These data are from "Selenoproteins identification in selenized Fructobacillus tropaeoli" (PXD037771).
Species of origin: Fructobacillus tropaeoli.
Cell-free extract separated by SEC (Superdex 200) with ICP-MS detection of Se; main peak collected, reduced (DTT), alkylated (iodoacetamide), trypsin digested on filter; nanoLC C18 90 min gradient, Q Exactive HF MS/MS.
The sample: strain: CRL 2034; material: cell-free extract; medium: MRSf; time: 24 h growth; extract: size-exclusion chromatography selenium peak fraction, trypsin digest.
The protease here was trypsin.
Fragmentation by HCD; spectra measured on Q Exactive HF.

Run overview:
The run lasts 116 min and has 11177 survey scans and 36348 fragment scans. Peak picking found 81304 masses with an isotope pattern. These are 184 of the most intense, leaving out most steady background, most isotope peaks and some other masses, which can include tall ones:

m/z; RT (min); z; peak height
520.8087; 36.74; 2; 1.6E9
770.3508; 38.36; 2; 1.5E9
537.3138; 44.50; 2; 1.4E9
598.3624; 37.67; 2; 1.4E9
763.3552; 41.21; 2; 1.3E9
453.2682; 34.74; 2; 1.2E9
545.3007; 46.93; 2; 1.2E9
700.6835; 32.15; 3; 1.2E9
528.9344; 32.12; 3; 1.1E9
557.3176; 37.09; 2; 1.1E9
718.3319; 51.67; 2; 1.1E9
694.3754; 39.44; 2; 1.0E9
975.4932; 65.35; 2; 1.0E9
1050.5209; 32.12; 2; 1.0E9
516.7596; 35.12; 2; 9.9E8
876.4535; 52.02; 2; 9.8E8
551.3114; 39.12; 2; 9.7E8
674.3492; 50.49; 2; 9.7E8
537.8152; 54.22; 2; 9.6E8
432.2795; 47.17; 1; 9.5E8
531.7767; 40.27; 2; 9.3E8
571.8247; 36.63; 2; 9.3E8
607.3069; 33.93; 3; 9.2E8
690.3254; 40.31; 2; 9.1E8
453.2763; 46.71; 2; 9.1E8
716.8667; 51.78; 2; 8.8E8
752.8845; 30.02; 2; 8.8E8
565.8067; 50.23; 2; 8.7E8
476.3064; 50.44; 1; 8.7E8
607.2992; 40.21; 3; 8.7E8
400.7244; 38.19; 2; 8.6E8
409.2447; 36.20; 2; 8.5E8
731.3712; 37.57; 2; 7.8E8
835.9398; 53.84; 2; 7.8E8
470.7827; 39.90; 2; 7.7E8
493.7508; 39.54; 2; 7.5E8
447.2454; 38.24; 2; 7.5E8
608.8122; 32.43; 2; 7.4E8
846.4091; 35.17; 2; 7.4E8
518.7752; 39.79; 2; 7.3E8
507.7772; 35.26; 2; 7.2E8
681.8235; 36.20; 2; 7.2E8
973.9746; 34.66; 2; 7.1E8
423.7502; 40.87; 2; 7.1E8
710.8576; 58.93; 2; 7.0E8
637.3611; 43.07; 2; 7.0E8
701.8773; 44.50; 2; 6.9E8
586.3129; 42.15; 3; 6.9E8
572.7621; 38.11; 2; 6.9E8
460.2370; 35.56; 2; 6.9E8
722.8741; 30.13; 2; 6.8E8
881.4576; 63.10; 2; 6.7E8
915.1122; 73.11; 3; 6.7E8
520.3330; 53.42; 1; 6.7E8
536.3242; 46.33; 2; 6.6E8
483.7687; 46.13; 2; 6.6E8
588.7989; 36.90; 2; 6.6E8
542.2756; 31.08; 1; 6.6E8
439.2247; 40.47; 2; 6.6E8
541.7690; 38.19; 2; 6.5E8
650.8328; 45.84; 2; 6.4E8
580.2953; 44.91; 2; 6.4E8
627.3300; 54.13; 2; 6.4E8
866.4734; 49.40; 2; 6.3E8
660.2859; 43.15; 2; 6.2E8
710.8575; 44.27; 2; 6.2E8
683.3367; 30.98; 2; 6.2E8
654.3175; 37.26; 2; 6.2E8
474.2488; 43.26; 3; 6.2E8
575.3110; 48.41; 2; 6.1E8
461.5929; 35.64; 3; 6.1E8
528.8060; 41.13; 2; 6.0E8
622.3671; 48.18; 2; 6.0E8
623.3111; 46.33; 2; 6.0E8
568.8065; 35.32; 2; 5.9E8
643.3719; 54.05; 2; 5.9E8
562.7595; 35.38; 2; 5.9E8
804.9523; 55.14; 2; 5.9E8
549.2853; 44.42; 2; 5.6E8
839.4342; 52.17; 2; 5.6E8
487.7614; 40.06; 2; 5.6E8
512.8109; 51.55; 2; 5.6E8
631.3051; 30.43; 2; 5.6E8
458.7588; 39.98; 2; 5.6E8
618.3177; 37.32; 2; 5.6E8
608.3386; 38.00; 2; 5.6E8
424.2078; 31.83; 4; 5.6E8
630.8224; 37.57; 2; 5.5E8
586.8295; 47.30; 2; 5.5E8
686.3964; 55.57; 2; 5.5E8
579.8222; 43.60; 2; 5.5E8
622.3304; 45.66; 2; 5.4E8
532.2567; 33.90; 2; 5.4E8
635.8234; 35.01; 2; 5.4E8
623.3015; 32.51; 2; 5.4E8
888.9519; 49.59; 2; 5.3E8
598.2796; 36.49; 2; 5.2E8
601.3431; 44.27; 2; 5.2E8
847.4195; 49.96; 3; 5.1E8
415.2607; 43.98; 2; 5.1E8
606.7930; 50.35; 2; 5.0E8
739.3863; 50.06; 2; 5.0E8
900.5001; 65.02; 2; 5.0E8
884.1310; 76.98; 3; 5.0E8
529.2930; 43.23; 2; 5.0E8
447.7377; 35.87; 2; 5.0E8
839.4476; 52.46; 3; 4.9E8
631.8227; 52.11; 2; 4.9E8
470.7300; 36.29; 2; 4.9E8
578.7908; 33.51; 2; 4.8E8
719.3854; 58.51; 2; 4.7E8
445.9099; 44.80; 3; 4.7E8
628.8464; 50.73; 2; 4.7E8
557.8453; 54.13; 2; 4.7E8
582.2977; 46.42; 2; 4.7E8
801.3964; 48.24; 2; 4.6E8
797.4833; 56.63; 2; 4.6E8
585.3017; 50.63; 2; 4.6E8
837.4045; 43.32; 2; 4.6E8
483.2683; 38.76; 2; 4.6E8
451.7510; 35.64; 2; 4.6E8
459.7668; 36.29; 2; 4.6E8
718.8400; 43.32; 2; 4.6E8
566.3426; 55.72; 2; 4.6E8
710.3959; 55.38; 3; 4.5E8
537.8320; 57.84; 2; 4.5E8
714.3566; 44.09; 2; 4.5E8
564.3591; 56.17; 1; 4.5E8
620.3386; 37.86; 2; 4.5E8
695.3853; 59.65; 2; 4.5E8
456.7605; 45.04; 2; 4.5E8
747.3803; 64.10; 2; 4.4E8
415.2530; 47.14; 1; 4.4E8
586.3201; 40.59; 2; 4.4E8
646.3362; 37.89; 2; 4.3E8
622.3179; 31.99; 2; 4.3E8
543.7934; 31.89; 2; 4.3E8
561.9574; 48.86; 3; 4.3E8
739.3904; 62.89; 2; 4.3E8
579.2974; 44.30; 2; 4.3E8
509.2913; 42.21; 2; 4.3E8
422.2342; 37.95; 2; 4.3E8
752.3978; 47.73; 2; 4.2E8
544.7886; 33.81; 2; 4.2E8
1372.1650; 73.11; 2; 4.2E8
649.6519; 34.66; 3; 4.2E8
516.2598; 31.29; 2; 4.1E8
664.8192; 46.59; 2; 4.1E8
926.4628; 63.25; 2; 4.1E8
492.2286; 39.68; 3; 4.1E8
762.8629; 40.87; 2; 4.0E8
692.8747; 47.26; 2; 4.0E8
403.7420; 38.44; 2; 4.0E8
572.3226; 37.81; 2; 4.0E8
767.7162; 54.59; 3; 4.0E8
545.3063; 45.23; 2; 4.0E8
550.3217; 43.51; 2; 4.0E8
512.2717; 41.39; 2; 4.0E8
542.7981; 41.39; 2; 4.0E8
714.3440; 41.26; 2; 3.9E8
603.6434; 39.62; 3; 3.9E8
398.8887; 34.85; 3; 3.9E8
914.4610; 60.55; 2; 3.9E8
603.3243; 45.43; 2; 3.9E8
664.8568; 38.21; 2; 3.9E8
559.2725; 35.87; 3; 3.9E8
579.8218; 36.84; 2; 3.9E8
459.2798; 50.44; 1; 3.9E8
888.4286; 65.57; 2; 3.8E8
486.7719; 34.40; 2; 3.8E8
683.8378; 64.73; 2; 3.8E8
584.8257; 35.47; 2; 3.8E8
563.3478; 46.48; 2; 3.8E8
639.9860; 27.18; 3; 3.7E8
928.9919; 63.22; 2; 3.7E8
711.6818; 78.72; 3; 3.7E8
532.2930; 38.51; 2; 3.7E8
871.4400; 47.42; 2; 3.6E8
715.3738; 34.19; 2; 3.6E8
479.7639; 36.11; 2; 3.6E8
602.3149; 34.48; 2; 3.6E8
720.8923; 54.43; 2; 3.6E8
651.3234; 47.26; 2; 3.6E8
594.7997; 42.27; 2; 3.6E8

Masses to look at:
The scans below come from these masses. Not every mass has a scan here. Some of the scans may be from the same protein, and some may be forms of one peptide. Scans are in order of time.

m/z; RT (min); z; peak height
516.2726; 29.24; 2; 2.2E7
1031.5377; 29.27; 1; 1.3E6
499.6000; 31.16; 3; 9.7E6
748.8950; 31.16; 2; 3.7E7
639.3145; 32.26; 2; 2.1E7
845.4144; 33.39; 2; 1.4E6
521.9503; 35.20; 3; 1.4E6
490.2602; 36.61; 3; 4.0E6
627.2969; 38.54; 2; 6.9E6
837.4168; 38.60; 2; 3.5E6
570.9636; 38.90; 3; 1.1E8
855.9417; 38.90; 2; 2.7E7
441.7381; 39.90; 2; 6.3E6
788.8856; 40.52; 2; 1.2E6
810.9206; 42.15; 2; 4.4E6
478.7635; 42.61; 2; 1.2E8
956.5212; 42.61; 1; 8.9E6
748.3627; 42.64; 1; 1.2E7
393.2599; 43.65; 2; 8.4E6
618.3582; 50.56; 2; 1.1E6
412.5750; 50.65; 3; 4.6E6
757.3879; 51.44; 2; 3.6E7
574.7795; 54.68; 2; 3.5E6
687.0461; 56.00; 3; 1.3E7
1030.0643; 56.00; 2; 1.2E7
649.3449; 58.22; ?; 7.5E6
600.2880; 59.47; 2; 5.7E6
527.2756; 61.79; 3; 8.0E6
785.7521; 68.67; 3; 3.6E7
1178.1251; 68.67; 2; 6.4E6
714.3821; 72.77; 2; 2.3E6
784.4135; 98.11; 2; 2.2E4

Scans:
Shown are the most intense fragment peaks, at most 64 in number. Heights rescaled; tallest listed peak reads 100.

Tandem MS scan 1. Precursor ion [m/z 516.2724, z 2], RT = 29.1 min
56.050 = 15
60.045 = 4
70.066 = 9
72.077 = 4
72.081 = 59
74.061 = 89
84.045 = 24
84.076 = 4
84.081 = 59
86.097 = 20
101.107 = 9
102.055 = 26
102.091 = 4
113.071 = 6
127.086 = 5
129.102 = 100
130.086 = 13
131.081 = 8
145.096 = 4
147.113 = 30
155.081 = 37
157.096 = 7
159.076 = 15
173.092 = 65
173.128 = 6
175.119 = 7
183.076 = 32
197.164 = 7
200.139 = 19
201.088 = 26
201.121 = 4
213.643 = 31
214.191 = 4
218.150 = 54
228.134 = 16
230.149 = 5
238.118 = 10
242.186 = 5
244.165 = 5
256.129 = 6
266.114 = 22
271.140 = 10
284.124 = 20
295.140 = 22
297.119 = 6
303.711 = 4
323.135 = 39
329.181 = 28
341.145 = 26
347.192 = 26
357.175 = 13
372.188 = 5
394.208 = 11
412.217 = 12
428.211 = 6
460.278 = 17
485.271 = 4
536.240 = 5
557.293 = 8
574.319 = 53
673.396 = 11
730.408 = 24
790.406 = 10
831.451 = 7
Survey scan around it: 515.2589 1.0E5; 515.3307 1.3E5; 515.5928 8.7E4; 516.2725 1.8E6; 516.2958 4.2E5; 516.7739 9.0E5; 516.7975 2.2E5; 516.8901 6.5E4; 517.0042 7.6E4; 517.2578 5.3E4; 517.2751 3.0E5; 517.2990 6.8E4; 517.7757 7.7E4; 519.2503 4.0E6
Fragment ions:
- 147.113: y1 +K
- 218.150: y2 +A
- 347.192: y3 +E
- 460.278: y4 +I
- 574.319: y5 +N
- 730.408: y7 +GV
- 831.451: y8 +T
- 201.088: b2 +EA
- 129.102: y1-H2O
- 130.086: y1-NH3
- 200.139: y2-H2O
- 201.121: y2-NH3
- 329.181: y3-H2O
- 557.293: y5-NH3
- 183.076: b2-H2O
- 284.124: b3-H2O
- 341.145: b4-H2O
- 102.055: a1
- 173.092: a2
- 131.081: internal-TG-CO
- 157.096: internal-GV
- 159.076: internal-TG
- 228.134: internal-NI
- 271.140: internal-GVN
- 357.175: internal-NIE
- 372.188: internal-TGVN
- 428.211: internal-NIEA
- 72.081: V immonium
- 74.061: T immonium
- 84.045: E-H2O immonium
- 84.081: K-NH3 immonium
- 86.097: L/I immonium
- 101.107: K immonium
Interpretation: EATGVNIEAK, near certain
Protein: UDP-glucose 4-epimerase (FTRO_0070890, A0A3F3H110)

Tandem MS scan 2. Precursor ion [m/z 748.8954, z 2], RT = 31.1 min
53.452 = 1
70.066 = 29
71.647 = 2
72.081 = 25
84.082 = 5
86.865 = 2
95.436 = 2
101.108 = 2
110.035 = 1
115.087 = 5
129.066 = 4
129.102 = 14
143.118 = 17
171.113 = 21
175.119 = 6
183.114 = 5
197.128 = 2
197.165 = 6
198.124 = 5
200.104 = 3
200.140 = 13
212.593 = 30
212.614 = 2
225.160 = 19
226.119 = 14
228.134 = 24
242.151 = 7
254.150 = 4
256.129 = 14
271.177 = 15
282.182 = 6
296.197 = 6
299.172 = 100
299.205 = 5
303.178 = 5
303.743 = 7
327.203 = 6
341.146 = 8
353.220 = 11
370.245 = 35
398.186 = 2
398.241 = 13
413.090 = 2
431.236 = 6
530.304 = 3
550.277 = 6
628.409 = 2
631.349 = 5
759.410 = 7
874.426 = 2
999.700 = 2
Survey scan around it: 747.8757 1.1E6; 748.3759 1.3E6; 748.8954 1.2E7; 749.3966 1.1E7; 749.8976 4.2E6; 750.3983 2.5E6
Fragment ions:
- 175.119: y1 +R
- 303.178: y2 +Q
- 431.236: y3 +Q
- 530.304: y4 +V
- 631.349: y5 +T
- 759.410: y7 +GA
- 550.277: y10 2+ +PQD
- 171.113: b2 +AV
- 242.151: b3 +A
- 299.172: b4 +G
- 398.241: b5 +V
- 143.118: a2
- 271.177: a4
- 370.245: a5
- 129.066: internal-AG
- 197.128: internal-VP
- 198.124: internal-PQ-CO
- 200.140: internal-VQ-CO
- 226.119: internal-PQ
- 228.134: internal-VQ
- 254.150: internal-GVP
- 327.203: internal-VAGV
- 341.146: internal-PQD
- 70.066: P immonium
- 72.081: V immonium
Interpretation: AVAGVPQDGATVQQR, near certain
Protein: Outer membrane porin OmpC/OmpF/PhoE (OmpC) (R53137_KAKDMLNK_00056, A0ABN9YI05)

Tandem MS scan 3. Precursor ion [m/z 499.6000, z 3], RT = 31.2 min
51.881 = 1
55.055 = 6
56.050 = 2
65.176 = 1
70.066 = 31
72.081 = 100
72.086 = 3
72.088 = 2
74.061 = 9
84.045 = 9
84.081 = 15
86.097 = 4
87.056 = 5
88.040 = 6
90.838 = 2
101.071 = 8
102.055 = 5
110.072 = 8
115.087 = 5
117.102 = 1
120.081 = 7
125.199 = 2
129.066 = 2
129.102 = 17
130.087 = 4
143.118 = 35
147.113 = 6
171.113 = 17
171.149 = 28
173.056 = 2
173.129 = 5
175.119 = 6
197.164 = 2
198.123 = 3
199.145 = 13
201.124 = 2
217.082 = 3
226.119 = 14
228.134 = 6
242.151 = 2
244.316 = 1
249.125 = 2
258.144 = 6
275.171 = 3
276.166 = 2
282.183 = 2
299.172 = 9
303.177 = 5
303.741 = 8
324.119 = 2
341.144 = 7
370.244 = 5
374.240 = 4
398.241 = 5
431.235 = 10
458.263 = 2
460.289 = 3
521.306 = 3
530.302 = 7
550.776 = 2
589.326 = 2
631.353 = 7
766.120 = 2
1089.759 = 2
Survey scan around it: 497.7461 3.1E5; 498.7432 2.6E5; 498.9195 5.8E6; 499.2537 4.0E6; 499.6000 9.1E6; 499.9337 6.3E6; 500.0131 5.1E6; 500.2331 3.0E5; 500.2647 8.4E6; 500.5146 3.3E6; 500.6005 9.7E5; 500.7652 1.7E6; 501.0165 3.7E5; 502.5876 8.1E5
Same neutral mass as scan 2, at another charge and at about the same time. The peaks in common include that scan's b3, b4, b5, y1, y2, y3, y4 and y5.
Fragment ions:
- 175.119: y1 +R
- 303.177: y2 +Q
- 431.235: y3 +Q
- 530.302: y4 +V
- 631.353: y5 +T
- 171.113: b2 +AV
- 242.151: b3 +A
- 299.172: b4 +G
- 398.241: b5 +V
- 143.118: a2
- 370.244: a5
- 129.066: internal-AG
- 173.056: internal-DG
- 173.129: internal-TV-CO
- 198.123: internal-PQ-CO
- 201.124: internal-TV
- 226.119: internal-PQ
- 228.134: internal-VQ
- 341.144: internal-PQD
- 70.066: P immonium
- 72.081: V immonium
- 74.061: T immonium
- 84.045: Q-NH3 immonium
- 88.040: D immonium
- 101.071: Q immonium
Interpretation: AVAGVPQDGATVQQR, near certain
Protein: Outer membrane porin OmpC/OmpF/PhoE (OmpC) (R53137_KAKDMLNK_00056, A0ABN9YI05)

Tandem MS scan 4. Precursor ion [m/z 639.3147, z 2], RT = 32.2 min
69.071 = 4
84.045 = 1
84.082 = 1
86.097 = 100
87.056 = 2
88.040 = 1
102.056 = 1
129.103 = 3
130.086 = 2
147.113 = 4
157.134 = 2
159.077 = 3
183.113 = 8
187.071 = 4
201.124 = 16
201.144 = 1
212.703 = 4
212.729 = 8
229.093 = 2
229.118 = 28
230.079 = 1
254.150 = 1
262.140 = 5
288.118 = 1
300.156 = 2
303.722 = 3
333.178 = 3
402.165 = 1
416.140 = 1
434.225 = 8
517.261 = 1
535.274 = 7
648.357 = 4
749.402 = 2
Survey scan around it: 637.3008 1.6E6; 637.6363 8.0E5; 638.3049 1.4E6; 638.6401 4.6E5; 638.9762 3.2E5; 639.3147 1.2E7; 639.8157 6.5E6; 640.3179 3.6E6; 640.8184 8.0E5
Fragment ions:
- 147.113: y1 +K
- 262.140: y2 +D
- 333.178: y3 +A
- 434.225: y4 +T
- 535.274: y5 +T
- 648.357: y6 +L
- 749.402: y7 +T
- 229.118: b2 +ID
- 300.156: b3 +A
- 129.103: y1-H2O
- 130.086: y1-NH3
- 517.261: y5-H2O
- 201.124: a2
- 159.077: internal-DA-CO
- 187.071: internal-DA
- 230.079: internal-DN
- 288.118: internal-TAD
- 402.165: internal-ADNT
- 416.140: internal-DADN
- 84.082: K-NH3 immonium
- 86.097: L/I immonium
- 87.056: N immonium
- 88.040: D immonium
Interpretation: IDADNTLTTADK, near certain
Protein: Outer membrane porin OmpC/OmpF/PhoE (OmpC) (R53137_KAKDMLNK_00056, A0ABN9YI05)

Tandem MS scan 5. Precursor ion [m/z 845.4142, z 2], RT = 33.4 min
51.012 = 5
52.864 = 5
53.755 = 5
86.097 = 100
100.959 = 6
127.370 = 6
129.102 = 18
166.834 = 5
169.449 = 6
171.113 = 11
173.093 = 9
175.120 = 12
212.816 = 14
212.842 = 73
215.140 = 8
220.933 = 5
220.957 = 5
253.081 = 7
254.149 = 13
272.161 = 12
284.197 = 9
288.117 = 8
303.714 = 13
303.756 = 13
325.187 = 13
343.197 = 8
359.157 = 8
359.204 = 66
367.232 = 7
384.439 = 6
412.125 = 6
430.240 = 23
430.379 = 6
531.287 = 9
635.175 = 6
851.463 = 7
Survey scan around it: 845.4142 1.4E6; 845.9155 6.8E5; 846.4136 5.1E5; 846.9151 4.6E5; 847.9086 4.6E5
Fragment ions:
- 175.120: y1 +R
- 359.204: y3 +PS
- 430.240: y4 +A
- 531.287: y5 +T
- 171.113: b2 +IG
- 284.197: b3 +I
- 367.232: b4-H2O
- 173.093: internal-TA
- 215.140: internal-IT
- 254.149: internal-GIT-H2O
- 272.161: internal-GIT
- 288.117: internal-TAD
- 343.197: internal-GITA
- 359.157: internal-TADA
- 86.097: L/I immonium
Interpretation: IGITADANM[Oxidation]QQTAPSR, very likely
Protein: Uncharacterized protein (FTRO_0031950, A0A3F3HFJ7)

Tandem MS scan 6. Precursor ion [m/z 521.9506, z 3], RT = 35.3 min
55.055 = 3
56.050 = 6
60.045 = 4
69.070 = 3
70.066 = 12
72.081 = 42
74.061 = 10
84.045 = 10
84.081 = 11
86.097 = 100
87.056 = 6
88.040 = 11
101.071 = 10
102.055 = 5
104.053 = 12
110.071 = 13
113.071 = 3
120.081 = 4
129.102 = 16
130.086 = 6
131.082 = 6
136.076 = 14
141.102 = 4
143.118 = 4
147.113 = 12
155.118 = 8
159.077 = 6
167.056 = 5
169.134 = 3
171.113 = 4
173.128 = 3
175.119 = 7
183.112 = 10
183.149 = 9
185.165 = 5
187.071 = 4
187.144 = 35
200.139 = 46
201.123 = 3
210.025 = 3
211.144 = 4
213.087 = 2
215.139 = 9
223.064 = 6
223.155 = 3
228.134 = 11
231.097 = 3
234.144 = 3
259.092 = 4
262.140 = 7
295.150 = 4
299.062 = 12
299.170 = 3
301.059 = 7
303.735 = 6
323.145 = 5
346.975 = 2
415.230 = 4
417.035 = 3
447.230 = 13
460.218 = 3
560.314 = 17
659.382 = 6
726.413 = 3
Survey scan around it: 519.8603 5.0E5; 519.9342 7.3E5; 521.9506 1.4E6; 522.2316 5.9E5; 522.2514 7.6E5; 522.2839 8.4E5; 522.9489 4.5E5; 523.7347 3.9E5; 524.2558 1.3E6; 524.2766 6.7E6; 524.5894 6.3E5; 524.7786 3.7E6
Fragment ions:
- 175.119: y1 +R
- 447.230: y4 +GQS
- 560.314: y5 +I
- 659.382: y6 +V
- 228.134: b2 +NL
- 299.170: b3 +A
- 87.056: a1
- 200.139: a2
- 143.118: internal-IG-CO
- 171.113: internal-IG
- 323.145: internal-GHQ
- 60.045: S immonium
- 72.081: V immonium
- 84.045: Q-NH3 immonium
- 86.097: L/I immonium
- 101.071: Q immonium
- 110.071: H immonium
Interpretation: NLAGGHQNLVIGQSR, toss-up
Protein: D-alanyl-D-alanine carboxypeptidase (DacC) (R53137_KAKDMLNK_00206, A0ABM9MN21), if the peptide is right

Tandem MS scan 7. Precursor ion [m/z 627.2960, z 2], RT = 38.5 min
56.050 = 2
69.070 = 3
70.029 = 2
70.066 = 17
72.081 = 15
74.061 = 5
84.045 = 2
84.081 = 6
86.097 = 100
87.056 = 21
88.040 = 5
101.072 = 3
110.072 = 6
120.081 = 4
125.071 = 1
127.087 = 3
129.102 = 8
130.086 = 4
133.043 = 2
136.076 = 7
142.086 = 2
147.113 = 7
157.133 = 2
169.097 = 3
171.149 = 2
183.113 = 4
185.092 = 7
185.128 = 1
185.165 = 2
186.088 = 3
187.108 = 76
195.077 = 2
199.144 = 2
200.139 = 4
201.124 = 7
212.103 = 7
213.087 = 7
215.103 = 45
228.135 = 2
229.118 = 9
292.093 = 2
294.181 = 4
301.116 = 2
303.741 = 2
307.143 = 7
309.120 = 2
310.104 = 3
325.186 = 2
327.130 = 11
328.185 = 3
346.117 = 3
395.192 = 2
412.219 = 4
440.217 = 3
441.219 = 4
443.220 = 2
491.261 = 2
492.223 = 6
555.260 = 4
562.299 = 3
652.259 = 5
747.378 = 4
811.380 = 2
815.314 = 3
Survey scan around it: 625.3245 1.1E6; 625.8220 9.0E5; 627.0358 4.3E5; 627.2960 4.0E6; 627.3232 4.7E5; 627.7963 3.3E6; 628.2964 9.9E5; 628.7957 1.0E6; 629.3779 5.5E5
Fragment ions: no assignments
Interpretation: not identified

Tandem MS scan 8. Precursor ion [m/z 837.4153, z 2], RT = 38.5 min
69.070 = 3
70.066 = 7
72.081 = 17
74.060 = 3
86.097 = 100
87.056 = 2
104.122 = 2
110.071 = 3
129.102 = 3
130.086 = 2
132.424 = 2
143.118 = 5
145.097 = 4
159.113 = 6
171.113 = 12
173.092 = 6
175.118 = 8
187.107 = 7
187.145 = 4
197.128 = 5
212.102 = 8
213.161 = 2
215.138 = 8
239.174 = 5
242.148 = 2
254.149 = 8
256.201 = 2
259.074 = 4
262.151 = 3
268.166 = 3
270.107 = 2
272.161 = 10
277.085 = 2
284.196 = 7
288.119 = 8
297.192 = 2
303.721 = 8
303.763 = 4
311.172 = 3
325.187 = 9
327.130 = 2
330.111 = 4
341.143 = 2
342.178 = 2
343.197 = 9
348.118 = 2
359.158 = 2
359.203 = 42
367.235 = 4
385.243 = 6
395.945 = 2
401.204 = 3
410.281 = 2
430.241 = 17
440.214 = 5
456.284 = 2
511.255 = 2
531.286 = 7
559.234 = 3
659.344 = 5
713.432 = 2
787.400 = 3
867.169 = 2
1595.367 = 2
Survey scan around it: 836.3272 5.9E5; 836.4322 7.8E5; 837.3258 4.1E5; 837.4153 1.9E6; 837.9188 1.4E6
Against scan 5, this peptide measures about 16.00 Da lighter. Recurring here: scan 5's b2, b3, y1, y3, y4 and y5.
Fragment ions:
- 175.118: y1 +R
- 262.151: y2 +S
- 359.203: y3 +P
- 430.241: y4 +A
- 531.286: y5 +T
- 659.344: y6 +Q
- 787.400: y7 +Q
- 171.113: b2 +IG
- 284.196: b3 +I
- 385.243: b4 +T
- 456.284: b5 +A
- 342.178: y3-NH3
- 367.235: b4-H2O
- 143.118: a2
- 256.201: a3
- 145.097: internal-TA-CO
- 173.092: internal-TA
- 187.145: internal-IT-CO
- 197.128: internal-IT-H2O
- 215.138: internal-IT
- 254.149: internal-GIT-H2O
- 270.107: internal-TAD-H2O
- 272.161: internal-GIT
- 288.119: internal-TAD
- 343.197: internal-GITA
- 401.204: internal-ITAD
- 70.066: P immonium
- 74.060: T immonium
- 86.097: L/I immonium
- 87.056: N immonium
Interpretation: IGITADANMQQTAPSR, near certain
Protein: Uncharacterized protein (FTRO_0031950, A0A3F3HFJ7)

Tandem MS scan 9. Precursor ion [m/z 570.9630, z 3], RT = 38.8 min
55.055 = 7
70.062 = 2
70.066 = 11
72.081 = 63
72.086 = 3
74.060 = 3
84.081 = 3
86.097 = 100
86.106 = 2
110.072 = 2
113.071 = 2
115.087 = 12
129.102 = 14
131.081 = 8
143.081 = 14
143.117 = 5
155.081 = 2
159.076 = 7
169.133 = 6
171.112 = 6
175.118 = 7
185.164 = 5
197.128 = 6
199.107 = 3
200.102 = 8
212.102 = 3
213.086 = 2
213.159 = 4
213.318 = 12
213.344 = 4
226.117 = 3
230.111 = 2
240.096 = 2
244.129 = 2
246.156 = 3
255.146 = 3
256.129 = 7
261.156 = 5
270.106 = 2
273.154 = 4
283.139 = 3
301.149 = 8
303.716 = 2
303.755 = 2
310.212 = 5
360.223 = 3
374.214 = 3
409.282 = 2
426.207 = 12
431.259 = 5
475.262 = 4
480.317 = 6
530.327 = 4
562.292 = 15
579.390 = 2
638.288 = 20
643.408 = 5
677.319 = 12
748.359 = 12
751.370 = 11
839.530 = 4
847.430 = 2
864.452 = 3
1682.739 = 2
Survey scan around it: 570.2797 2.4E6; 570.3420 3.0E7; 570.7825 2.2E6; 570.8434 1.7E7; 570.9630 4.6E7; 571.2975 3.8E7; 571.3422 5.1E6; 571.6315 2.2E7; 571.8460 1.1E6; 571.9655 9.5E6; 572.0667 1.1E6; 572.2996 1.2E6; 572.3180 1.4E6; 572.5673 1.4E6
Fragment ions:
- 175.118: y1 +R
- 246.156: y2 +A
- 374.214: y3 +Q
- 475.262: y4 +T
- 562.292: y5 +S
- 677.319: y6 +D
- 748.359: y7 +A
- 847.430: y8 +V
- 426.207: b4
- 638.288: b6 +PD
- 751.370: b7 +I
- 864.452: b8 +L
- 143.117: internal-VA-CO
- 155.081: internal-PG
- 171.112: internal-VA
- 185.164: internal-LV-CO
- 212.102: internal-TQ-H2O
- 213.086: internal-DP
- 213.159: internal-LV
- 230.111: internal-TQ
- 270.106: internal-PGD
- 70.066: P immonium
- 72.081: V immonium
- 74.060: T immonium
- 86.097: L/I immonium
Interpretation: RPGDPDILVADSTQAR, near certain
Protein: UDP-glucose 4-epimerase (FTRO_0070890, A0A3F3H110)
Probable second peptide in the scan: AAGTPVIVAVNK/2 at m/z 570.34, with b2 143.081, b3 200.102, y2 261.156, b4 301.149, y3 360.223, y4 431.259, y5 530.327, y6 643.408, y8 839.530

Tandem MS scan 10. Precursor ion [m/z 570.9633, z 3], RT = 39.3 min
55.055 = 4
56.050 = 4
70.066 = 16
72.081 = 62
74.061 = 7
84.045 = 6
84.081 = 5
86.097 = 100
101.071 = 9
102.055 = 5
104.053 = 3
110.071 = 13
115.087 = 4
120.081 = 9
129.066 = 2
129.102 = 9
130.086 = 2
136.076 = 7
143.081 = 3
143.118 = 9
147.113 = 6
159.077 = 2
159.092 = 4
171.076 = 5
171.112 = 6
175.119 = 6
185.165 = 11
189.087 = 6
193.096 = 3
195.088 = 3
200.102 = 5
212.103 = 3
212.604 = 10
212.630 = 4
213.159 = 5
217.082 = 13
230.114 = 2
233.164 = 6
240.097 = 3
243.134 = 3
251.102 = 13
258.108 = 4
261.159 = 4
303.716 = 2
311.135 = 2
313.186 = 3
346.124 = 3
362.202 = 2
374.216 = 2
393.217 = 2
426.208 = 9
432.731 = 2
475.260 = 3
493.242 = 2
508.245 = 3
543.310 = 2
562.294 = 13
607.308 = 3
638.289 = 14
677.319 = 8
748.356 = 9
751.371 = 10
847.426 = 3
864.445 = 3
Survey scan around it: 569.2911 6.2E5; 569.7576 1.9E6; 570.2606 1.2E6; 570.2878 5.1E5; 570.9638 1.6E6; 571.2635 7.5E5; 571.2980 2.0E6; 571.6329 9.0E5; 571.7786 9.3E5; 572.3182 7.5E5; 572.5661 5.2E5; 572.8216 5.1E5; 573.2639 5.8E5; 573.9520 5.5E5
Same precursor as scan 9 and at about the same time. The peaks in common include scan 9's b8, y1, y3, y4, y5, y6, y7 and y8.
Fragment ions:
- 175.119: y1 +R
- 374.216: y3 +QA
- 475.260: y4 +T
- 562.294: y5 +S
- 677.319: y6 +D
- 748.356: y7 +A
- 847.426: y8 +V
- 426.208: b4
- 638.289: b6 +PD
- 751.371: b7 +I
- 864.445: b8 +L
- 432.731: b8 2+
- 311.135: b6-NH3 2+
- 143.118: internal-VA-CO
- 171.076: internal-ST-H2O
- 171.112: internal-VA
- 185.165: internal-LV-CO
- 189.087: internal-ST
- 200.102: internal-QA
- 212.103: internal-TQ-H2O
- 213.159: internal-LV
- 230.114: internal-TQ
- 70.066: P immonium
- 72.081: V immonium
- 74.061: T immonium
- 84.045: Q-NH3 immonium
- 86.097: L/I immonium
- 101.071: Q immonium
Interpretation: RPGDPDILVADSTQAR, near certain
Protein: UDP-glucose 4-epimerase (FTRO_0070890, A0A3F3H110)
Probable second peptide in the scan: TDEWVDM[Oxidation]VK/2 at m/z 569.76, with y1 147.113, b2 217.082, b3 346.124, y3 393.217, y4 508.245, y5 607.308

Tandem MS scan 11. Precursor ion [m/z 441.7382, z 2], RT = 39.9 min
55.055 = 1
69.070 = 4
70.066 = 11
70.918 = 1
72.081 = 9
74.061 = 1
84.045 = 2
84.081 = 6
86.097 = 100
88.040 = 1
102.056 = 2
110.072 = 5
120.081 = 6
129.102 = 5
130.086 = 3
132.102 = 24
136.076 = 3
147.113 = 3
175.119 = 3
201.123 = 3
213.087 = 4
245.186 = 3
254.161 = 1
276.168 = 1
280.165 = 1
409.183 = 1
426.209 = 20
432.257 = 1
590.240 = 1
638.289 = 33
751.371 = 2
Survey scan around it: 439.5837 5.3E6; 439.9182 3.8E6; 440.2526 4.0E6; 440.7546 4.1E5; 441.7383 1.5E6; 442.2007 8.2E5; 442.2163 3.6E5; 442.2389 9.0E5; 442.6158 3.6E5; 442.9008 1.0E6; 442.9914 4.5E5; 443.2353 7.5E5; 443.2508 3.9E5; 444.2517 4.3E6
Against scan 9, the neutral mass is about 828.41 Da lighter. Shared peaks include scan 9's b4, b6 and b7.
Fragment ions:
- 132.102: y1 +L
- 245.186: y2 +I
- 254.161: b2 +RP
- 426.209: b4 +GD
- 638.289: b6 +PD
- 751.371: b7 +I
- 409.183: b4-NH3
- 213.087: internal-DP
- 70.066: P immonium
- 86.097: L/I immonium
- 88.040: D immonium
Interpretation: RPGDPDIL, very likely
Protein: UDP-glucose 4-epimerase (FTRO_0070890, A0A3F3H110)

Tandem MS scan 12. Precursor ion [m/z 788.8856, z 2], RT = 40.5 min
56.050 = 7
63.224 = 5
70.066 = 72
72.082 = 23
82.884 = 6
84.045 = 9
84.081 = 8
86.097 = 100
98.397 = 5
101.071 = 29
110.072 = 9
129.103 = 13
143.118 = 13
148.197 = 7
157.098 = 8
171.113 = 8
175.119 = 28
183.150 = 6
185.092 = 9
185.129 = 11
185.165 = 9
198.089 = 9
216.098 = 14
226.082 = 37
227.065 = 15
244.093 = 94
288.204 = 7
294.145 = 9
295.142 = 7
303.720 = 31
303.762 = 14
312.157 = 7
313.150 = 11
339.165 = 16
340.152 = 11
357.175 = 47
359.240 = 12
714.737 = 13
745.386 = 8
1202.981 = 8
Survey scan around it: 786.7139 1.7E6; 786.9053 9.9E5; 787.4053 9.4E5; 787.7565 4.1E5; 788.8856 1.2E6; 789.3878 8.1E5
Fragment ions:
- 175.119: y1 +R
- 288.204: y2 +I
- 359.240: y3 +A
- 745.386: y6 +EQE
- 244.093: b2 +QD
- 357.175: b3 +L
- 226.082: b2-H2O
- 227.065: b2-NH3
- 339.165: b3-H2O
- 340.152: b3-NH3
- 101.071: a1
- 216.098: a2
- 157.098: internal-PS-CO
- 185.092: internal-PS
- 185.129: internal-AI
- 295.142: internal-PSQ-H2O
- 313.150: internal-PSQ
- 70.066: P immonium
- 84.045: E-H2O immonium
- 86.097: L/I immonium
Interpretation: QDLPSQYEQEAIR, near certain
Protein: Uncharacterized protein (FTRO_0031950, A0A3F3HFJ7)

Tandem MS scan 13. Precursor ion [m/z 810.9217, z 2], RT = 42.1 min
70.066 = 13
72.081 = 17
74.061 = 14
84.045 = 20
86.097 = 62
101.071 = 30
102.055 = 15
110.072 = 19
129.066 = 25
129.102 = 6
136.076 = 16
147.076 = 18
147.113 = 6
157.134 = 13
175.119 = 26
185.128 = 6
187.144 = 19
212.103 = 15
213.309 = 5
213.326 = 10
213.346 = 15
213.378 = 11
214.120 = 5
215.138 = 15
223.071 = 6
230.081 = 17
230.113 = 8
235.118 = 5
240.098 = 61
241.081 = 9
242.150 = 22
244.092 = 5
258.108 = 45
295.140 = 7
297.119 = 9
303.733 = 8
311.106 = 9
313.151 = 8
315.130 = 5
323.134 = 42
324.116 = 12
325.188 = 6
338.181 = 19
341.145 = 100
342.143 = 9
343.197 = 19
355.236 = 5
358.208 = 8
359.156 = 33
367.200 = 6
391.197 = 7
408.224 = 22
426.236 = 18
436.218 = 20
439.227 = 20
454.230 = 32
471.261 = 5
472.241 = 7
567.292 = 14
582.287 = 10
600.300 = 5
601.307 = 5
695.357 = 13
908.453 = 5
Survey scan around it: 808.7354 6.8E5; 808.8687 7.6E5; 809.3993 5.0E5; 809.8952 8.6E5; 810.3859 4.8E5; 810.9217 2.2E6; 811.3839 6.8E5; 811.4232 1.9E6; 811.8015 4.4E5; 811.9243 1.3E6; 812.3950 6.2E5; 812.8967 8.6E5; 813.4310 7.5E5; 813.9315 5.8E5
Fragment ions:
- 175.119: y1 +R
- 338.181: y2 +Y
- 439.227: y3 +T
- 567.292: y4 +Q
- 695.357: y5 +Q
- 908.453: y7 +VN
- 258.108: b2 +EQ
- 359.156: b3 +T
- 472.241: b4 +L
- 600.300: b5 +Q
- 240.098: b2-H2O
- 241.081: b2-NH3
- 341.145: b3-H2O
- 454.230: b4-H2O
- 582.287: b5-H2O
- 102.055: a1
- 230.113: a2
- 187.144: internal-TL-CO
- 214.120: internal-VN
- 215.138: internal-TL
- 242.150: internal-LQ
- 325.188: internal-QTL-H2O
- 343.197: internal-QTL
- 355.236: internal-LQL
- 72.081: V immonium
- 74.061: T immonium
- 84.045: E-H2O immonium
- 86.097: L/I immonium
- 101.071: Q immonium
- 136.076: Y immonium
Interpretation: EQTLQLVNQQTYR, near certain
Protein: D-alanyl-D-alanine carboxypeptidase (DacC) (R53137_KAKDMLNK_00206, A0ABM9MN21)

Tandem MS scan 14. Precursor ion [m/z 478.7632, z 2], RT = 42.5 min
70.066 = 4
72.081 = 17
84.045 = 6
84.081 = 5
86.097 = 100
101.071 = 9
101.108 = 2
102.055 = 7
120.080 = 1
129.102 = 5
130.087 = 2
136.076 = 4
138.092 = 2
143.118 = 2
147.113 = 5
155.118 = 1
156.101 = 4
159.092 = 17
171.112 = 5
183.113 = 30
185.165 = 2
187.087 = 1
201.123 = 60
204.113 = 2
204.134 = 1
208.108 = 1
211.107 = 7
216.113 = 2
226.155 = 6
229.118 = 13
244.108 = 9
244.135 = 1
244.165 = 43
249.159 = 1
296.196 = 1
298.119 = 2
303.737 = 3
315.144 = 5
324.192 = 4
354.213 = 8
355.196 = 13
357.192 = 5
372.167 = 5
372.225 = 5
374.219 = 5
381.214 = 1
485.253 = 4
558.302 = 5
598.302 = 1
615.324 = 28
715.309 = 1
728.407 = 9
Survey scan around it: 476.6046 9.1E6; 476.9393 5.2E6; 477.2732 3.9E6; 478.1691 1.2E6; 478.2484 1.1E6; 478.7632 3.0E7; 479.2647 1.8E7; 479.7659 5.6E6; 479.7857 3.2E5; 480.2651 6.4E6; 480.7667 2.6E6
Fragment ions:
- 147.113: y1 +K
- 244.165: y2 +P
- 372.225: y3 +Q
- 558.302: y4 +W
- 615.324: y5 +G
- 728.407: y6 +L
- 229.118: b2 +EV
- 129.102: y1-H2O
- 130.087: y1-NH3
- 226.155: y2-H2O
- 354.213: y3-H2O
- 355.196: y3-NH3
- 598.302: y5-NH3
- 211.107: b2-H2O
- 324.192: b3-H2O
- 381.214: b4-H2O
- 102.055: a1
- 201.123: a2
- 143.118: internal-LG-CO
- 171.112: internal-LG
- 216.113: internal-GW-CO
- 244.108: internal-GW
- 315.144: internal-WQ
- 357.192: internal-LGW
- 372.167: internal-GWQ
- 485.253: internal-LGWQ
- 70.066: P immonium
- 72.081: V immonium
- 84.045: E-H2O immonium
- 84.081: K-NH3 immonium
- 86.097: L/I immonium
- 101.071: Q immonium
- 101.108: K immonium
- 159.092: W immonium
Interpretation: EVLGWQPK, near certain
Protein: UDP-glucose 4-epimerase (FTRO_0070890, A0A3F3H110)

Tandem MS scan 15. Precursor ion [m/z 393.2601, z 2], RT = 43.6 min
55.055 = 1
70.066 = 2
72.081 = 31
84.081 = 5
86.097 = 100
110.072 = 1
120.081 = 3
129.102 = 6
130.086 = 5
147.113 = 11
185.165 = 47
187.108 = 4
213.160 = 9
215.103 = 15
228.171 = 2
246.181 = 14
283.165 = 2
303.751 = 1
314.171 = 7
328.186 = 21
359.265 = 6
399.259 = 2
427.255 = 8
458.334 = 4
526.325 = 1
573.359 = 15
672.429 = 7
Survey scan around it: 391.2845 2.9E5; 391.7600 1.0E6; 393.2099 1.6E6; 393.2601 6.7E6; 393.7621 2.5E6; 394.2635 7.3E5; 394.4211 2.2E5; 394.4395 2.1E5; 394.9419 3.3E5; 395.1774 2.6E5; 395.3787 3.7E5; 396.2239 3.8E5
Fragment ions:
- 147.113: y1 +K
- 246.181: y2 +V
- 359.265: y3 +L
- 458.334: y4 +V
- 573.359: y5 +D
- 672.429: y6 +V
- 213.160: b2 +LV
- 328.186: b3 +D
- 427.255: b4 +V
- 129.102: y1-H2O
- 130.086: y1-NH3
- 228.171: y2-H2O
- 185.165: a2
- 399.259: a4
- 187.108: internal-VD-CO
- 215.103: internal-VD
- 314.171: internal-VDV
- 72.081: V immonium
- 84.081: K-NH3 immonium
- 86.097: L/I immonium
Interpretation: LVDVLVK, near certain
Protein: Uncharacterized protein (FTRO_0031950, A0A3F3HFJ7)

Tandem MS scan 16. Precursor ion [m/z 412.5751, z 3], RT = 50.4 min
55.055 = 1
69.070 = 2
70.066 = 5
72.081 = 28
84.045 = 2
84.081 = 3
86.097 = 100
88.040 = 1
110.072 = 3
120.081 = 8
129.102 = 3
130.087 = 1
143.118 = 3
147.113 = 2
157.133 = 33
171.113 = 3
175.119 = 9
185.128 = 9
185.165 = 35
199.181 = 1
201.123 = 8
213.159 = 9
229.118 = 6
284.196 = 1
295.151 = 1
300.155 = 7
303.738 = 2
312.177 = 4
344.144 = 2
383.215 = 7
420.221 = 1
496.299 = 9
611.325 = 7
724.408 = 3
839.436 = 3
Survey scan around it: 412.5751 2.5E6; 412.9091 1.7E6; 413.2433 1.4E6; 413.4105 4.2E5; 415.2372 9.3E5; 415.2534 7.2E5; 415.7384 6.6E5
Fragment ions:
- 175.119: y1 +R
- 312.177: y2 +H
- 383.215: y3 +A
- 496.299: y4 +L
- 611.325: y5 +D
- 724.408: y6 +L
- 839.436: y7 +D
- 420.221: y7 2+
- 213.159: b2 +LV
- 284.196: b3 +A
- 295.151: y2-NH3
- 185.165: a2
- 143.118: internal-VA-CO
- 157.133: internal-AI-CO
- 171.113: internal-VA
- 185.128: internal-AI
- 201.123: internal-ID-CO
- 229.118: internal-ID
- 300.155: internal-AID
- 344.144: internal-DLD
- 72.081: V immonium
- 86.097: L/I immonium
- 88.040: D immonium
- 110.072: H immonium
Interpretation: LVAIDLDLAHR, near certain
Protein: Outer membrane porin OmpC/OmpF/PhoE (OmpC) (R53137_KAKDMLNK_00056, A0ABN9YI05)

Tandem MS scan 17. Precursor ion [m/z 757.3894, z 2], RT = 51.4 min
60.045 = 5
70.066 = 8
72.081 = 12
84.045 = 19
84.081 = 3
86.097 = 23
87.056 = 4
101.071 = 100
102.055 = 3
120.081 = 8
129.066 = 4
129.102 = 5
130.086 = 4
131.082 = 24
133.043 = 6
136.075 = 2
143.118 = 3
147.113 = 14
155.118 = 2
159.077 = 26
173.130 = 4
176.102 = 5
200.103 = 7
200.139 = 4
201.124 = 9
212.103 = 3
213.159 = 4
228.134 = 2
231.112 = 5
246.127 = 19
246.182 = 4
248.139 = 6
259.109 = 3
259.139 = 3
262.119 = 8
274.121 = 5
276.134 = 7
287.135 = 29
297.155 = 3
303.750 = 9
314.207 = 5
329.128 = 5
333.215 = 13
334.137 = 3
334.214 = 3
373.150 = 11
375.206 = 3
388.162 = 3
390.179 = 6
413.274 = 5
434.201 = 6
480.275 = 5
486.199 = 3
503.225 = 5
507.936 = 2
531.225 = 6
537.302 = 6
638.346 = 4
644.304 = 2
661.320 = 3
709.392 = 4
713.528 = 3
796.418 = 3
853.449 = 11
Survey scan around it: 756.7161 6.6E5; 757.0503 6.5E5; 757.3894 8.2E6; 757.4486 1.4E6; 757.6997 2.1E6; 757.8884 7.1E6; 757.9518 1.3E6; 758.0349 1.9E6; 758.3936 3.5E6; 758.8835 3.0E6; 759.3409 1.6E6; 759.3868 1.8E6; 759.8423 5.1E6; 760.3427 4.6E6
Fragment ions:
- 147.113: y1 +K
- 246.182: y2 +V
- 333.215: y3 +S
- 480.275: y4 +F
- 537.302: y5 +G
- 638.346: y6 +T
- 709.392: y7 +A
- 796.418: y8 +S
- 853.449: y9 +G
- 159.077: b2 +SA
- 287.135: b3 +Q
- 434.201: b4 +F
- 661.320: b6 +NL
- 129.102: y1-H2O
- 130.086: y1-NH3
- 531.225: b5-NH3
- 644.304: b6-NH3
- 60.045: a1
- 131.082: a2
- 259.139: a3
- 200.103: internal-AQ
- 200.139: internal-NL-CO
- 228.134: internal-NL
- 248.139: internal-QF-CO
- 262.119: internal-FN
- 276.134: internal-QF
- 375.206: internal-FNL
- 390.179: internal-QFN
- 72.081: V immonium
- 84.045: Q-NH3 immonium
- 84.081: K-NH3 immonium
- 86.097: L/I immonium
- 87.056: N immonium
- 101.071: Q immonium
- 120.081: F immonium
Interpretation: SAQFNLGSATGFSVK, near certain
Protein: UDP-glucose 4-epimerase (FTRO_0070890, A0A3F3H110)

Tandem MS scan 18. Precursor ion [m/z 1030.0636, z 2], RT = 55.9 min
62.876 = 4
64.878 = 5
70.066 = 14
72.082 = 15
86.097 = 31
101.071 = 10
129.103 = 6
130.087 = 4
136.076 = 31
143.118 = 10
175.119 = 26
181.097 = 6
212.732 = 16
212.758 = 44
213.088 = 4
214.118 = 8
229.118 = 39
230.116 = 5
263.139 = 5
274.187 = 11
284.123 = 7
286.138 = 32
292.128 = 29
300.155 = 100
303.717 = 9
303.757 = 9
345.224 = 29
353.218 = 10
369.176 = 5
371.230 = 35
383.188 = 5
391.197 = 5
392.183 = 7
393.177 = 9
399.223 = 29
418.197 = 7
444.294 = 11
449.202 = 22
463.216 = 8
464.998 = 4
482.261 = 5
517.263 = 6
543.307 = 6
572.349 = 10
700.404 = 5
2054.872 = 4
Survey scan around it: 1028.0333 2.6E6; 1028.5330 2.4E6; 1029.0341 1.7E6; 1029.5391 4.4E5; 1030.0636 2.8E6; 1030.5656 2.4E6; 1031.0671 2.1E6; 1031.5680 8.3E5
Fragment ions:
- 175.119: y1 +R
- 274.187: y2 +V
- 345.224: y3 +A
- 444.294: y4 +V
- 572.349: y5 +Q
- 700.404: y6 +Q
- 229.118: b2 +ID
- 300.155: b3 +A
- 399.223: b4 +V
- 371.230: a4
- 230.116: internal-QT
- 263.139: internal-VY
- 286.138: internal-DAV
- 292.128: internal-YQ
- 391.197: internal-VYQ
- 393.177: internal-YQT
- 449.202: internal-DAVY
- 70.066: P immonium
- 72.082: V immonium
- 86.097: L/I immonium
- 101.071: Q immonium
- 136.076: Y immonium
Interpretation: IDAVYQTGPSLLTQQVAVR, near certain
Protein: Outer membrane porin OmpC/OmpF/PhoE (OmpC) (R53137_KAKDMLNK_00056, A0ABN9YI05)

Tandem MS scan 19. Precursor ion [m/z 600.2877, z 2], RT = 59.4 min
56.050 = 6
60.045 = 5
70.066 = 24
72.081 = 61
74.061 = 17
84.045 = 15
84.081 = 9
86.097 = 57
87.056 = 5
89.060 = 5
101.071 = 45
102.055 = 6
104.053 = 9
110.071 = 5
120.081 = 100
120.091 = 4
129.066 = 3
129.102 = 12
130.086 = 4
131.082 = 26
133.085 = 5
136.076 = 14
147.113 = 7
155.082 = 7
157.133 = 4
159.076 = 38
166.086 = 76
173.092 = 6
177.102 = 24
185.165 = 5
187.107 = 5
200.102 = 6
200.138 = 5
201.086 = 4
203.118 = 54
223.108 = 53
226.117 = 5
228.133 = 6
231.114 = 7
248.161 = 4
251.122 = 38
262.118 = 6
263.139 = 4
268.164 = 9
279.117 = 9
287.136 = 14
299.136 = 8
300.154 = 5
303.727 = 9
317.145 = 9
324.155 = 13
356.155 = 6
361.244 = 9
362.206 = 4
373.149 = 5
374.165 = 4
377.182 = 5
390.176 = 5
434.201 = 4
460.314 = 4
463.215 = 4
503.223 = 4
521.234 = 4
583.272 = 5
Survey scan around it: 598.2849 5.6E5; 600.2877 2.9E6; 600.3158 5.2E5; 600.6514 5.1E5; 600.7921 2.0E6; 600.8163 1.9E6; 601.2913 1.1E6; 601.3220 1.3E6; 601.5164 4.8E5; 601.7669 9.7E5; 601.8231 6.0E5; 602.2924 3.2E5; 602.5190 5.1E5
Relative to scan 17, the neutral mass is about 314.20 Da lighter. Recurring here: scan 17's b2, b3 and b4.
Fragment ions:
- 166.086: y1 +F
- 223.108: y2 +G
- 324.155: y3 +T
- 159.076: b2 +SA
- 287.136: b3 +Q
- 434.201: b4 +F
- 377.182: y4-H2O
- 521.234: y6-H2O
- 60.045: a1
- 131.082: a2
- 155.082: internal-AT-H2O
- 173.092: internal-AT
- 200.102: internal-AQ
- 200.138: internal-NL-CO
- 228.133: internal-NL
- 262.118: internal-FN
- 317.145: internal-GSAT
- 390.176: internal-QFN
- 74.061: T immonium
- 84.045: Q-NH3 immonium
- 86.097: L/I immonium
- 87.056: N immonium
- 101.071: Q immonium
- 120.081: F immonium
Interpretation: SAQFNLGSATGF, near certain
Protein: UDP-glucose 4-epimerase (FTRO_0070890, A0A3F3H110)

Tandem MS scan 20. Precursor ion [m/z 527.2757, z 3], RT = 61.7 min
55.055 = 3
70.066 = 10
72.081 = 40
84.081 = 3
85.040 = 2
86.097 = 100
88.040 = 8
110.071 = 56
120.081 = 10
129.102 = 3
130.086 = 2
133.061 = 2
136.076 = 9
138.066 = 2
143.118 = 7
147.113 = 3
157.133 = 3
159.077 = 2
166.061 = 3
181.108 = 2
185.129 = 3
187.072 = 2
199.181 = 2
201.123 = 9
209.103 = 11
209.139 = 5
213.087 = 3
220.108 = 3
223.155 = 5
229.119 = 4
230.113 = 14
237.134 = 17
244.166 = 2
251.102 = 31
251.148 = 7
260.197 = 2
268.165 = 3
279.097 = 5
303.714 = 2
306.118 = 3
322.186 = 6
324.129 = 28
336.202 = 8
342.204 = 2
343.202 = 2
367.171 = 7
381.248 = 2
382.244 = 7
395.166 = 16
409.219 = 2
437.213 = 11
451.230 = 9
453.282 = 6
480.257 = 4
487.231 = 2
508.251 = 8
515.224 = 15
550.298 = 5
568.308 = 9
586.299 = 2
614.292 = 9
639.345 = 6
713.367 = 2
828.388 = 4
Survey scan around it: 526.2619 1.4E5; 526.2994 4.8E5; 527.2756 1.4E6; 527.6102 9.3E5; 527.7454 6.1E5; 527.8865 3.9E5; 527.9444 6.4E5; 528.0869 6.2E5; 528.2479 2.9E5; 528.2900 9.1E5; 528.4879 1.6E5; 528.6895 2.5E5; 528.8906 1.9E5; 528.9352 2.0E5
Fragment ions:
- 382.244: y3 +HIL
- 453.282: y4 +A
- 568.308: y5 +D
- 639.345: y6 +A
- 279.097: b2 +DY
- 515.224: b4 +VH
- 614.292: b5 +V
- 713.367: b6 +V
- 828.388: b7 +D
- 550.298: y5-H2O
- 88.040: a1
- 251.102: a2
- 487.231: a4
- 586.299: a5
- 157.133: internal-LA-CO
- 159.077: internal-AD-CO
- 181.108: internal-AH-CO
- 185.129: internal-LA
- 187.072: internal-AD
- 201.123: internal-DL-CO
- 209.103: internal-AH
- 209.139: internal-VH-CO
- 223.155: internal-HI-CO
- 229.119: internal-DL
- 237.134: internal-VH
- 251.148: internal-HI
- 322.186: internal-AHI
- 324.129: internal-DAH
- 336.202: internal-VHV
- 395.166: internal-ADAH
- 437.213: internal-DAHI
- 451.230: internal-HVVD
- 72.081: V immonium
- 86.097: L/I immonium
- 110.071: H immonium
- 136.076: Y immonium
Interpretation: DYVHVVDLADAHIL, near certain
Protein: UDP-glucose 4-epimerase (FTRO_0070890, A0A3F3H110)

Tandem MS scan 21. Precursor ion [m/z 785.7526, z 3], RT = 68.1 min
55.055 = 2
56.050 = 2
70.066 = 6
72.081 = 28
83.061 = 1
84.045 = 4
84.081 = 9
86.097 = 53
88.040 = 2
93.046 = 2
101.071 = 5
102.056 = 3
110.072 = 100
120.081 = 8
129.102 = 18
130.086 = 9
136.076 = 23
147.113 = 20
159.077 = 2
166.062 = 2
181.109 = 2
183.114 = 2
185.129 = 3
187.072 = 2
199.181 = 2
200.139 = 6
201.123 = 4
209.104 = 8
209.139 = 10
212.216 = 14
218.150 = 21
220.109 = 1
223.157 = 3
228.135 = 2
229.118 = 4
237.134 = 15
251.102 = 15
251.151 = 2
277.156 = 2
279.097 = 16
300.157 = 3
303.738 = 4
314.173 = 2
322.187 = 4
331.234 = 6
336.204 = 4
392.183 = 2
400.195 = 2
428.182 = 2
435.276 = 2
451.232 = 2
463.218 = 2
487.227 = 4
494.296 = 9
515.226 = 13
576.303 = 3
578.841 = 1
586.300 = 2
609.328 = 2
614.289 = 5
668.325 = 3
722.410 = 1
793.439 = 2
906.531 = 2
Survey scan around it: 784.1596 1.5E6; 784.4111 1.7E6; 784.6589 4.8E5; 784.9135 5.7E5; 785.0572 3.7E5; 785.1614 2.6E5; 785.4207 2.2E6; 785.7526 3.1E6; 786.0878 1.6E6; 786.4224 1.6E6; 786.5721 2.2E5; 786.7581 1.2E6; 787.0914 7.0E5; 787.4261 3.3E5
Fragment ions:
- 147.113: y1 +K
- 218.150: y2 +A
- 331.234: y3 +L
- 494.296: y4 +Y
- 609.328: y5 +D
- 722.410: y6 +L
- 793.439: y7 +A
- 906.531: y8 +L
- 578.841: y10 2+ +HI
- 279.097: b2 +DY
- 515.226: b4 +VH
- 614.289: b5 +V
- 668.325: b12 2+
- 129.102: y1-H2O
- 130.086: y1-NH3
- 200.139: y2-H2O
- 201.123: y2-NH3
- 88.040: a1
- 251.102: a2
- 487.227: a4
- 586.300: a5
- 159.077: internal-AD-CO
- 181.109: internal-AH-CO
- 185.129: internal-LA
- 187.072: internal-AD
- 209.104: internal-AH
- 209.139: internal-VH-CO
- 223.157: internal-HI-CO
- 229.118: internal-DL
- 237.134: internal-VH
- 251.151: internal-HI
- 277.156: internal-YL
- 300.157: internal-DLA
- 314.173: internal-VVD
- 322.187: internal-AHI
- 336.204: internal-VHV
- 392.183: internal-LDY
- 400.195: internal-YVH
- 451.232: internal-HVVD
- 463.218: internal-ALDY
- 72.081: V immonium
- 84.081: K-NH3 immonium
- 86.097: L/I immonium
- 110.072: H immonium
- 136.076: Y immonium
Interpretation: DYVHVVDLADAHILALDYLAK isolated at M+1, near certain
Protein: UDP-glucose 4-epimerase (FTRO_0070890, A0A3F3H110)

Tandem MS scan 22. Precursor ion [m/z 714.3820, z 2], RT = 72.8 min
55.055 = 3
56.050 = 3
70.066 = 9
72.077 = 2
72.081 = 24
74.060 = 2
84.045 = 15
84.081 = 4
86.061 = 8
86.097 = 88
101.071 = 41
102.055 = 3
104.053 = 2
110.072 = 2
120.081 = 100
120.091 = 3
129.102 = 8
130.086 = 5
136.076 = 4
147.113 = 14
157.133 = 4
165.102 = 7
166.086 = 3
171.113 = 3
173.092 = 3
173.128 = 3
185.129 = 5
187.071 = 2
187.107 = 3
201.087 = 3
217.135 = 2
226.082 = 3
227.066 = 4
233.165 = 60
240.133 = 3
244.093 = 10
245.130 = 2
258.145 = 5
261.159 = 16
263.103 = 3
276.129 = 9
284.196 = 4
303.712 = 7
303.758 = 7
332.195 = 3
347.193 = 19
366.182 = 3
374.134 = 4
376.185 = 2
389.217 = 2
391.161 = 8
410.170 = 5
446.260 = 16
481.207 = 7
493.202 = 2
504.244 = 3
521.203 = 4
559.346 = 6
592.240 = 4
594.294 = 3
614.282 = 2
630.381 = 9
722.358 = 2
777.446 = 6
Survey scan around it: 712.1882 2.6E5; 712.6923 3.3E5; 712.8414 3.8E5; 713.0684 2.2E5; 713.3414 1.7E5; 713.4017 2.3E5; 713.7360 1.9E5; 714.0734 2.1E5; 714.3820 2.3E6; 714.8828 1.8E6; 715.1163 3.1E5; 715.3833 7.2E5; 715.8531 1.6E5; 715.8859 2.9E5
Fragment ions:
- 147.113: y1 +K
- 347.193: y3 +AE
- 446.260: y4 +V
- 559.346: y5 +L
- 630.381: y6 +A
- 777.446: y7 +F
- 261.159: b2 +LF
- 389.217: b3 +Q
- 504.244: b4 +D
- 129.102: y1-H2O
- 130.086: y1-NH3
- 258.145: y2-H2O
- 233.165: a2
- 157.133: internal-AL-CO
- 171.113: internal-VA
- 173.092: internal-AE-CO
- 185.129: internal-AL
- 201.087: internal-AE
- 244.093: internal-QD
- 263.103: internal-DF
- 284.196: internal-ALV
- 332.195: internal-FAL
- 366.182: internal-FFA
- 391.161: internal-FQD
- 410.170: internal-DFF
- 481.207: internal-DFFA
- 72.081: V immonium
- 84.045: E-H2O immonium
- 84.081: K-NH3 immonium
- 86.097: L/I immonium
- 101.071: Q immonium
- 102.055: E immonium
- 120.081: F immonium
Interpretation: LFQDFFALVAEK, near certain
Protein: Uncharacterized protein (FTRO_0031950, A0A3F3HFJ7)

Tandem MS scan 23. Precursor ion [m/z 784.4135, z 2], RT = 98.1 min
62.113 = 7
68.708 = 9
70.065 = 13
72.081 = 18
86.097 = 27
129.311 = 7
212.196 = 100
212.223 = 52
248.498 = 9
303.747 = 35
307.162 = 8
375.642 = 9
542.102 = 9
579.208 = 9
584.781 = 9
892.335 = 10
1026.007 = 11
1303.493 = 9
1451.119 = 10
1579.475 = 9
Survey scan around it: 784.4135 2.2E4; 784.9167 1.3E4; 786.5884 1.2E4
Fragment ions: no assignments
Interpretation: no reliable match

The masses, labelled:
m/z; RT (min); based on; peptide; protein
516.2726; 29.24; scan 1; EATGVNIEAK; UDP-glucose 4-epimerase (A0A3F3H110)
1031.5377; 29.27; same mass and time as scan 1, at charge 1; EATGVNIEAK; UDP-glucose 4-epimerase (A0A3F3H110)
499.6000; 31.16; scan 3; AVAGVPQDGATVQQR; Outer membrane porin OmpC/OmpF/PhoE (OmpC) (A0ABN9YI05)
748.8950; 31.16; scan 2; AVAGVPQDGATVQQR; Outer membrane porin OmpC/OmpF/PhoE (OmpC) (A0ABN9YI05)
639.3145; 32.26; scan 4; IDADNTLTTADK; Outer membrane porin OmpC/OmpF/PhoE (OmpC) (A0ABN9YI05)
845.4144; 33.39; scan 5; IGITADANM[Oxidation]QQTAPSR; Uncharacterized protein (A0A3F3HFJ7)
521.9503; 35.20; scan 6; NLAGGHQNLVIGQSR (uncertain); D-alanyl-D-alanine carboxypeptidase (DacC) (A0ABM9MN21), if the peptide is right
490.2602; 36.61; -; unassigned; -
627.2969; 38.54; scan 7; unassigned; -
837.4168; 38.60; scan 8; IGITADANMQQTAPSR; Uncharacterized protein (A0A3F3HFJ7)
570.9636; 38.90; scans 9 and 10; RPGDPDILVADSTQAR; UDP-glucose 4-epimerase (A0A3F3H110)
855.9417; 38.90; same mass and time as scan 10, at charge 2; RPGDPDILVADSTQAR; UDP-glucose 4-epimerase (A0A3F3H110)
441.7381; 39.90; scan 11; RPGDPDIL; UDP-glucose 4-epimerase (A0A3F3H110)
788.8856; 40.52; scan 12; QDLPSQYEQEAIR; Uncharacterized protein (A0A3F3HFJ7)
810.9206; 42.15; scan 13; EQTLQLVNQQTYR; D-alanyl-D-alanine carboxypeptidase (DacC) (A0ABM9MN21)
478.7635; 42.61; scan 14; EVLGWQPK; UDP-glucose 4-epimerase (A0A3F3H110)
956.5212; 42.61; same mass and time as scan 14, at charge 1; EVLGWQPK; UDP-glucose 4-epimerase (A0A3F3H110)
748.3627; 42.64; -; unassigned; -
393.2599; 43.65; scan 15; LVDVLVK; Uncharacterized protein (A0A3F3HFJ7)
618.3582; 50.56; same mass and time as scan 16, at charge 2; LVAIDLDLAHR; Outer membrane porin OmpC/OmpF/PhoE (OmpC) (A0ABN9YI05)
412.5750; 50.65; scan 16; LVAIDLDLAHR; Outer membrane porin OmpC/OmpF/PhoE (OmpC) (A0ABN9YI05)
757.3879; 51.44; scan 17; SAQFNLGSATGFSVK; UDP-glucose 4-epimerase (A0A3F3H110)
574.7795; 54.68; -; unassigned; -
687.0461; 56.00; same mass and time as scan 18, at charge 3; IDAVYQTGPSLLTQQVAVR; Outer membrane porin OmpC/OmpF/PhoE (OmpC) (A0ABN9YI05)
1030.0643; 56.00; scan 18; IDAVYQTGPSLLTQQVAVR; Outer membrane porin OmpC/OmpF/PhoE (OmpC) (A0ABN9YI05)
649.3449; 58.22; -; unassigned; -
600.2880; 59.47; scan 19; SAQFNLGSATGF; UDP-glucose 4-epimerase (A0A3F3H110)
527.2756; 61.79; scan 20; DYVHVVDLADAHIL; UDP-glucose 4-epimerase (A0A3F3H110)
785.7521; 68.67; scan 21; DYVHVVDLADAHILALDYLAK isolated at M+1; UDP-glucose 4-epimerase (A0A3F3H110)
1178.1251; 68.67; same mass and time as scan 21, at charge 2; DYVHVVDLADAHILALDYLAK isolated at M+1; UDP-glucose 4-epimerase (A0A3F3H110)
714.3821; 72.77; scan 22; LFQDFFALVAEK; Uncharacterized protein (A0A3F3HFJ7)
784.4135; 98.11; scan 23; unassigned; -

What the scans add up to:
- Scans 1, 9, 10, 11, 14, 17, 19, 20 and 21: 8 peptides of UDP-glucose 4-epimerase (FTRO_0070890, A0A3F3H110). These scans cover residues 222-242, 246-260, 268-277 and 282-305 of its 331 residues.
- Scans 2, 3, 4, 16 and 18: 4 peptides of Outer membrane porin OmpC/OmpF/PhoE (OmpC) (R53137_KAKDMLNK_00056, A0ABN9YI05). These scans cover residues 30-44, 63-74, 112-130 and 437-447 of its 580 residues.
- Scans 5, 8, 12, 15 and 22: 4 peptides of Uncharacterized protein (FTRO_0031950, A0A3F3HFJ7). These scans cover residues 3-18, 29-35, 127-139 and 227-238 of its 240 residues.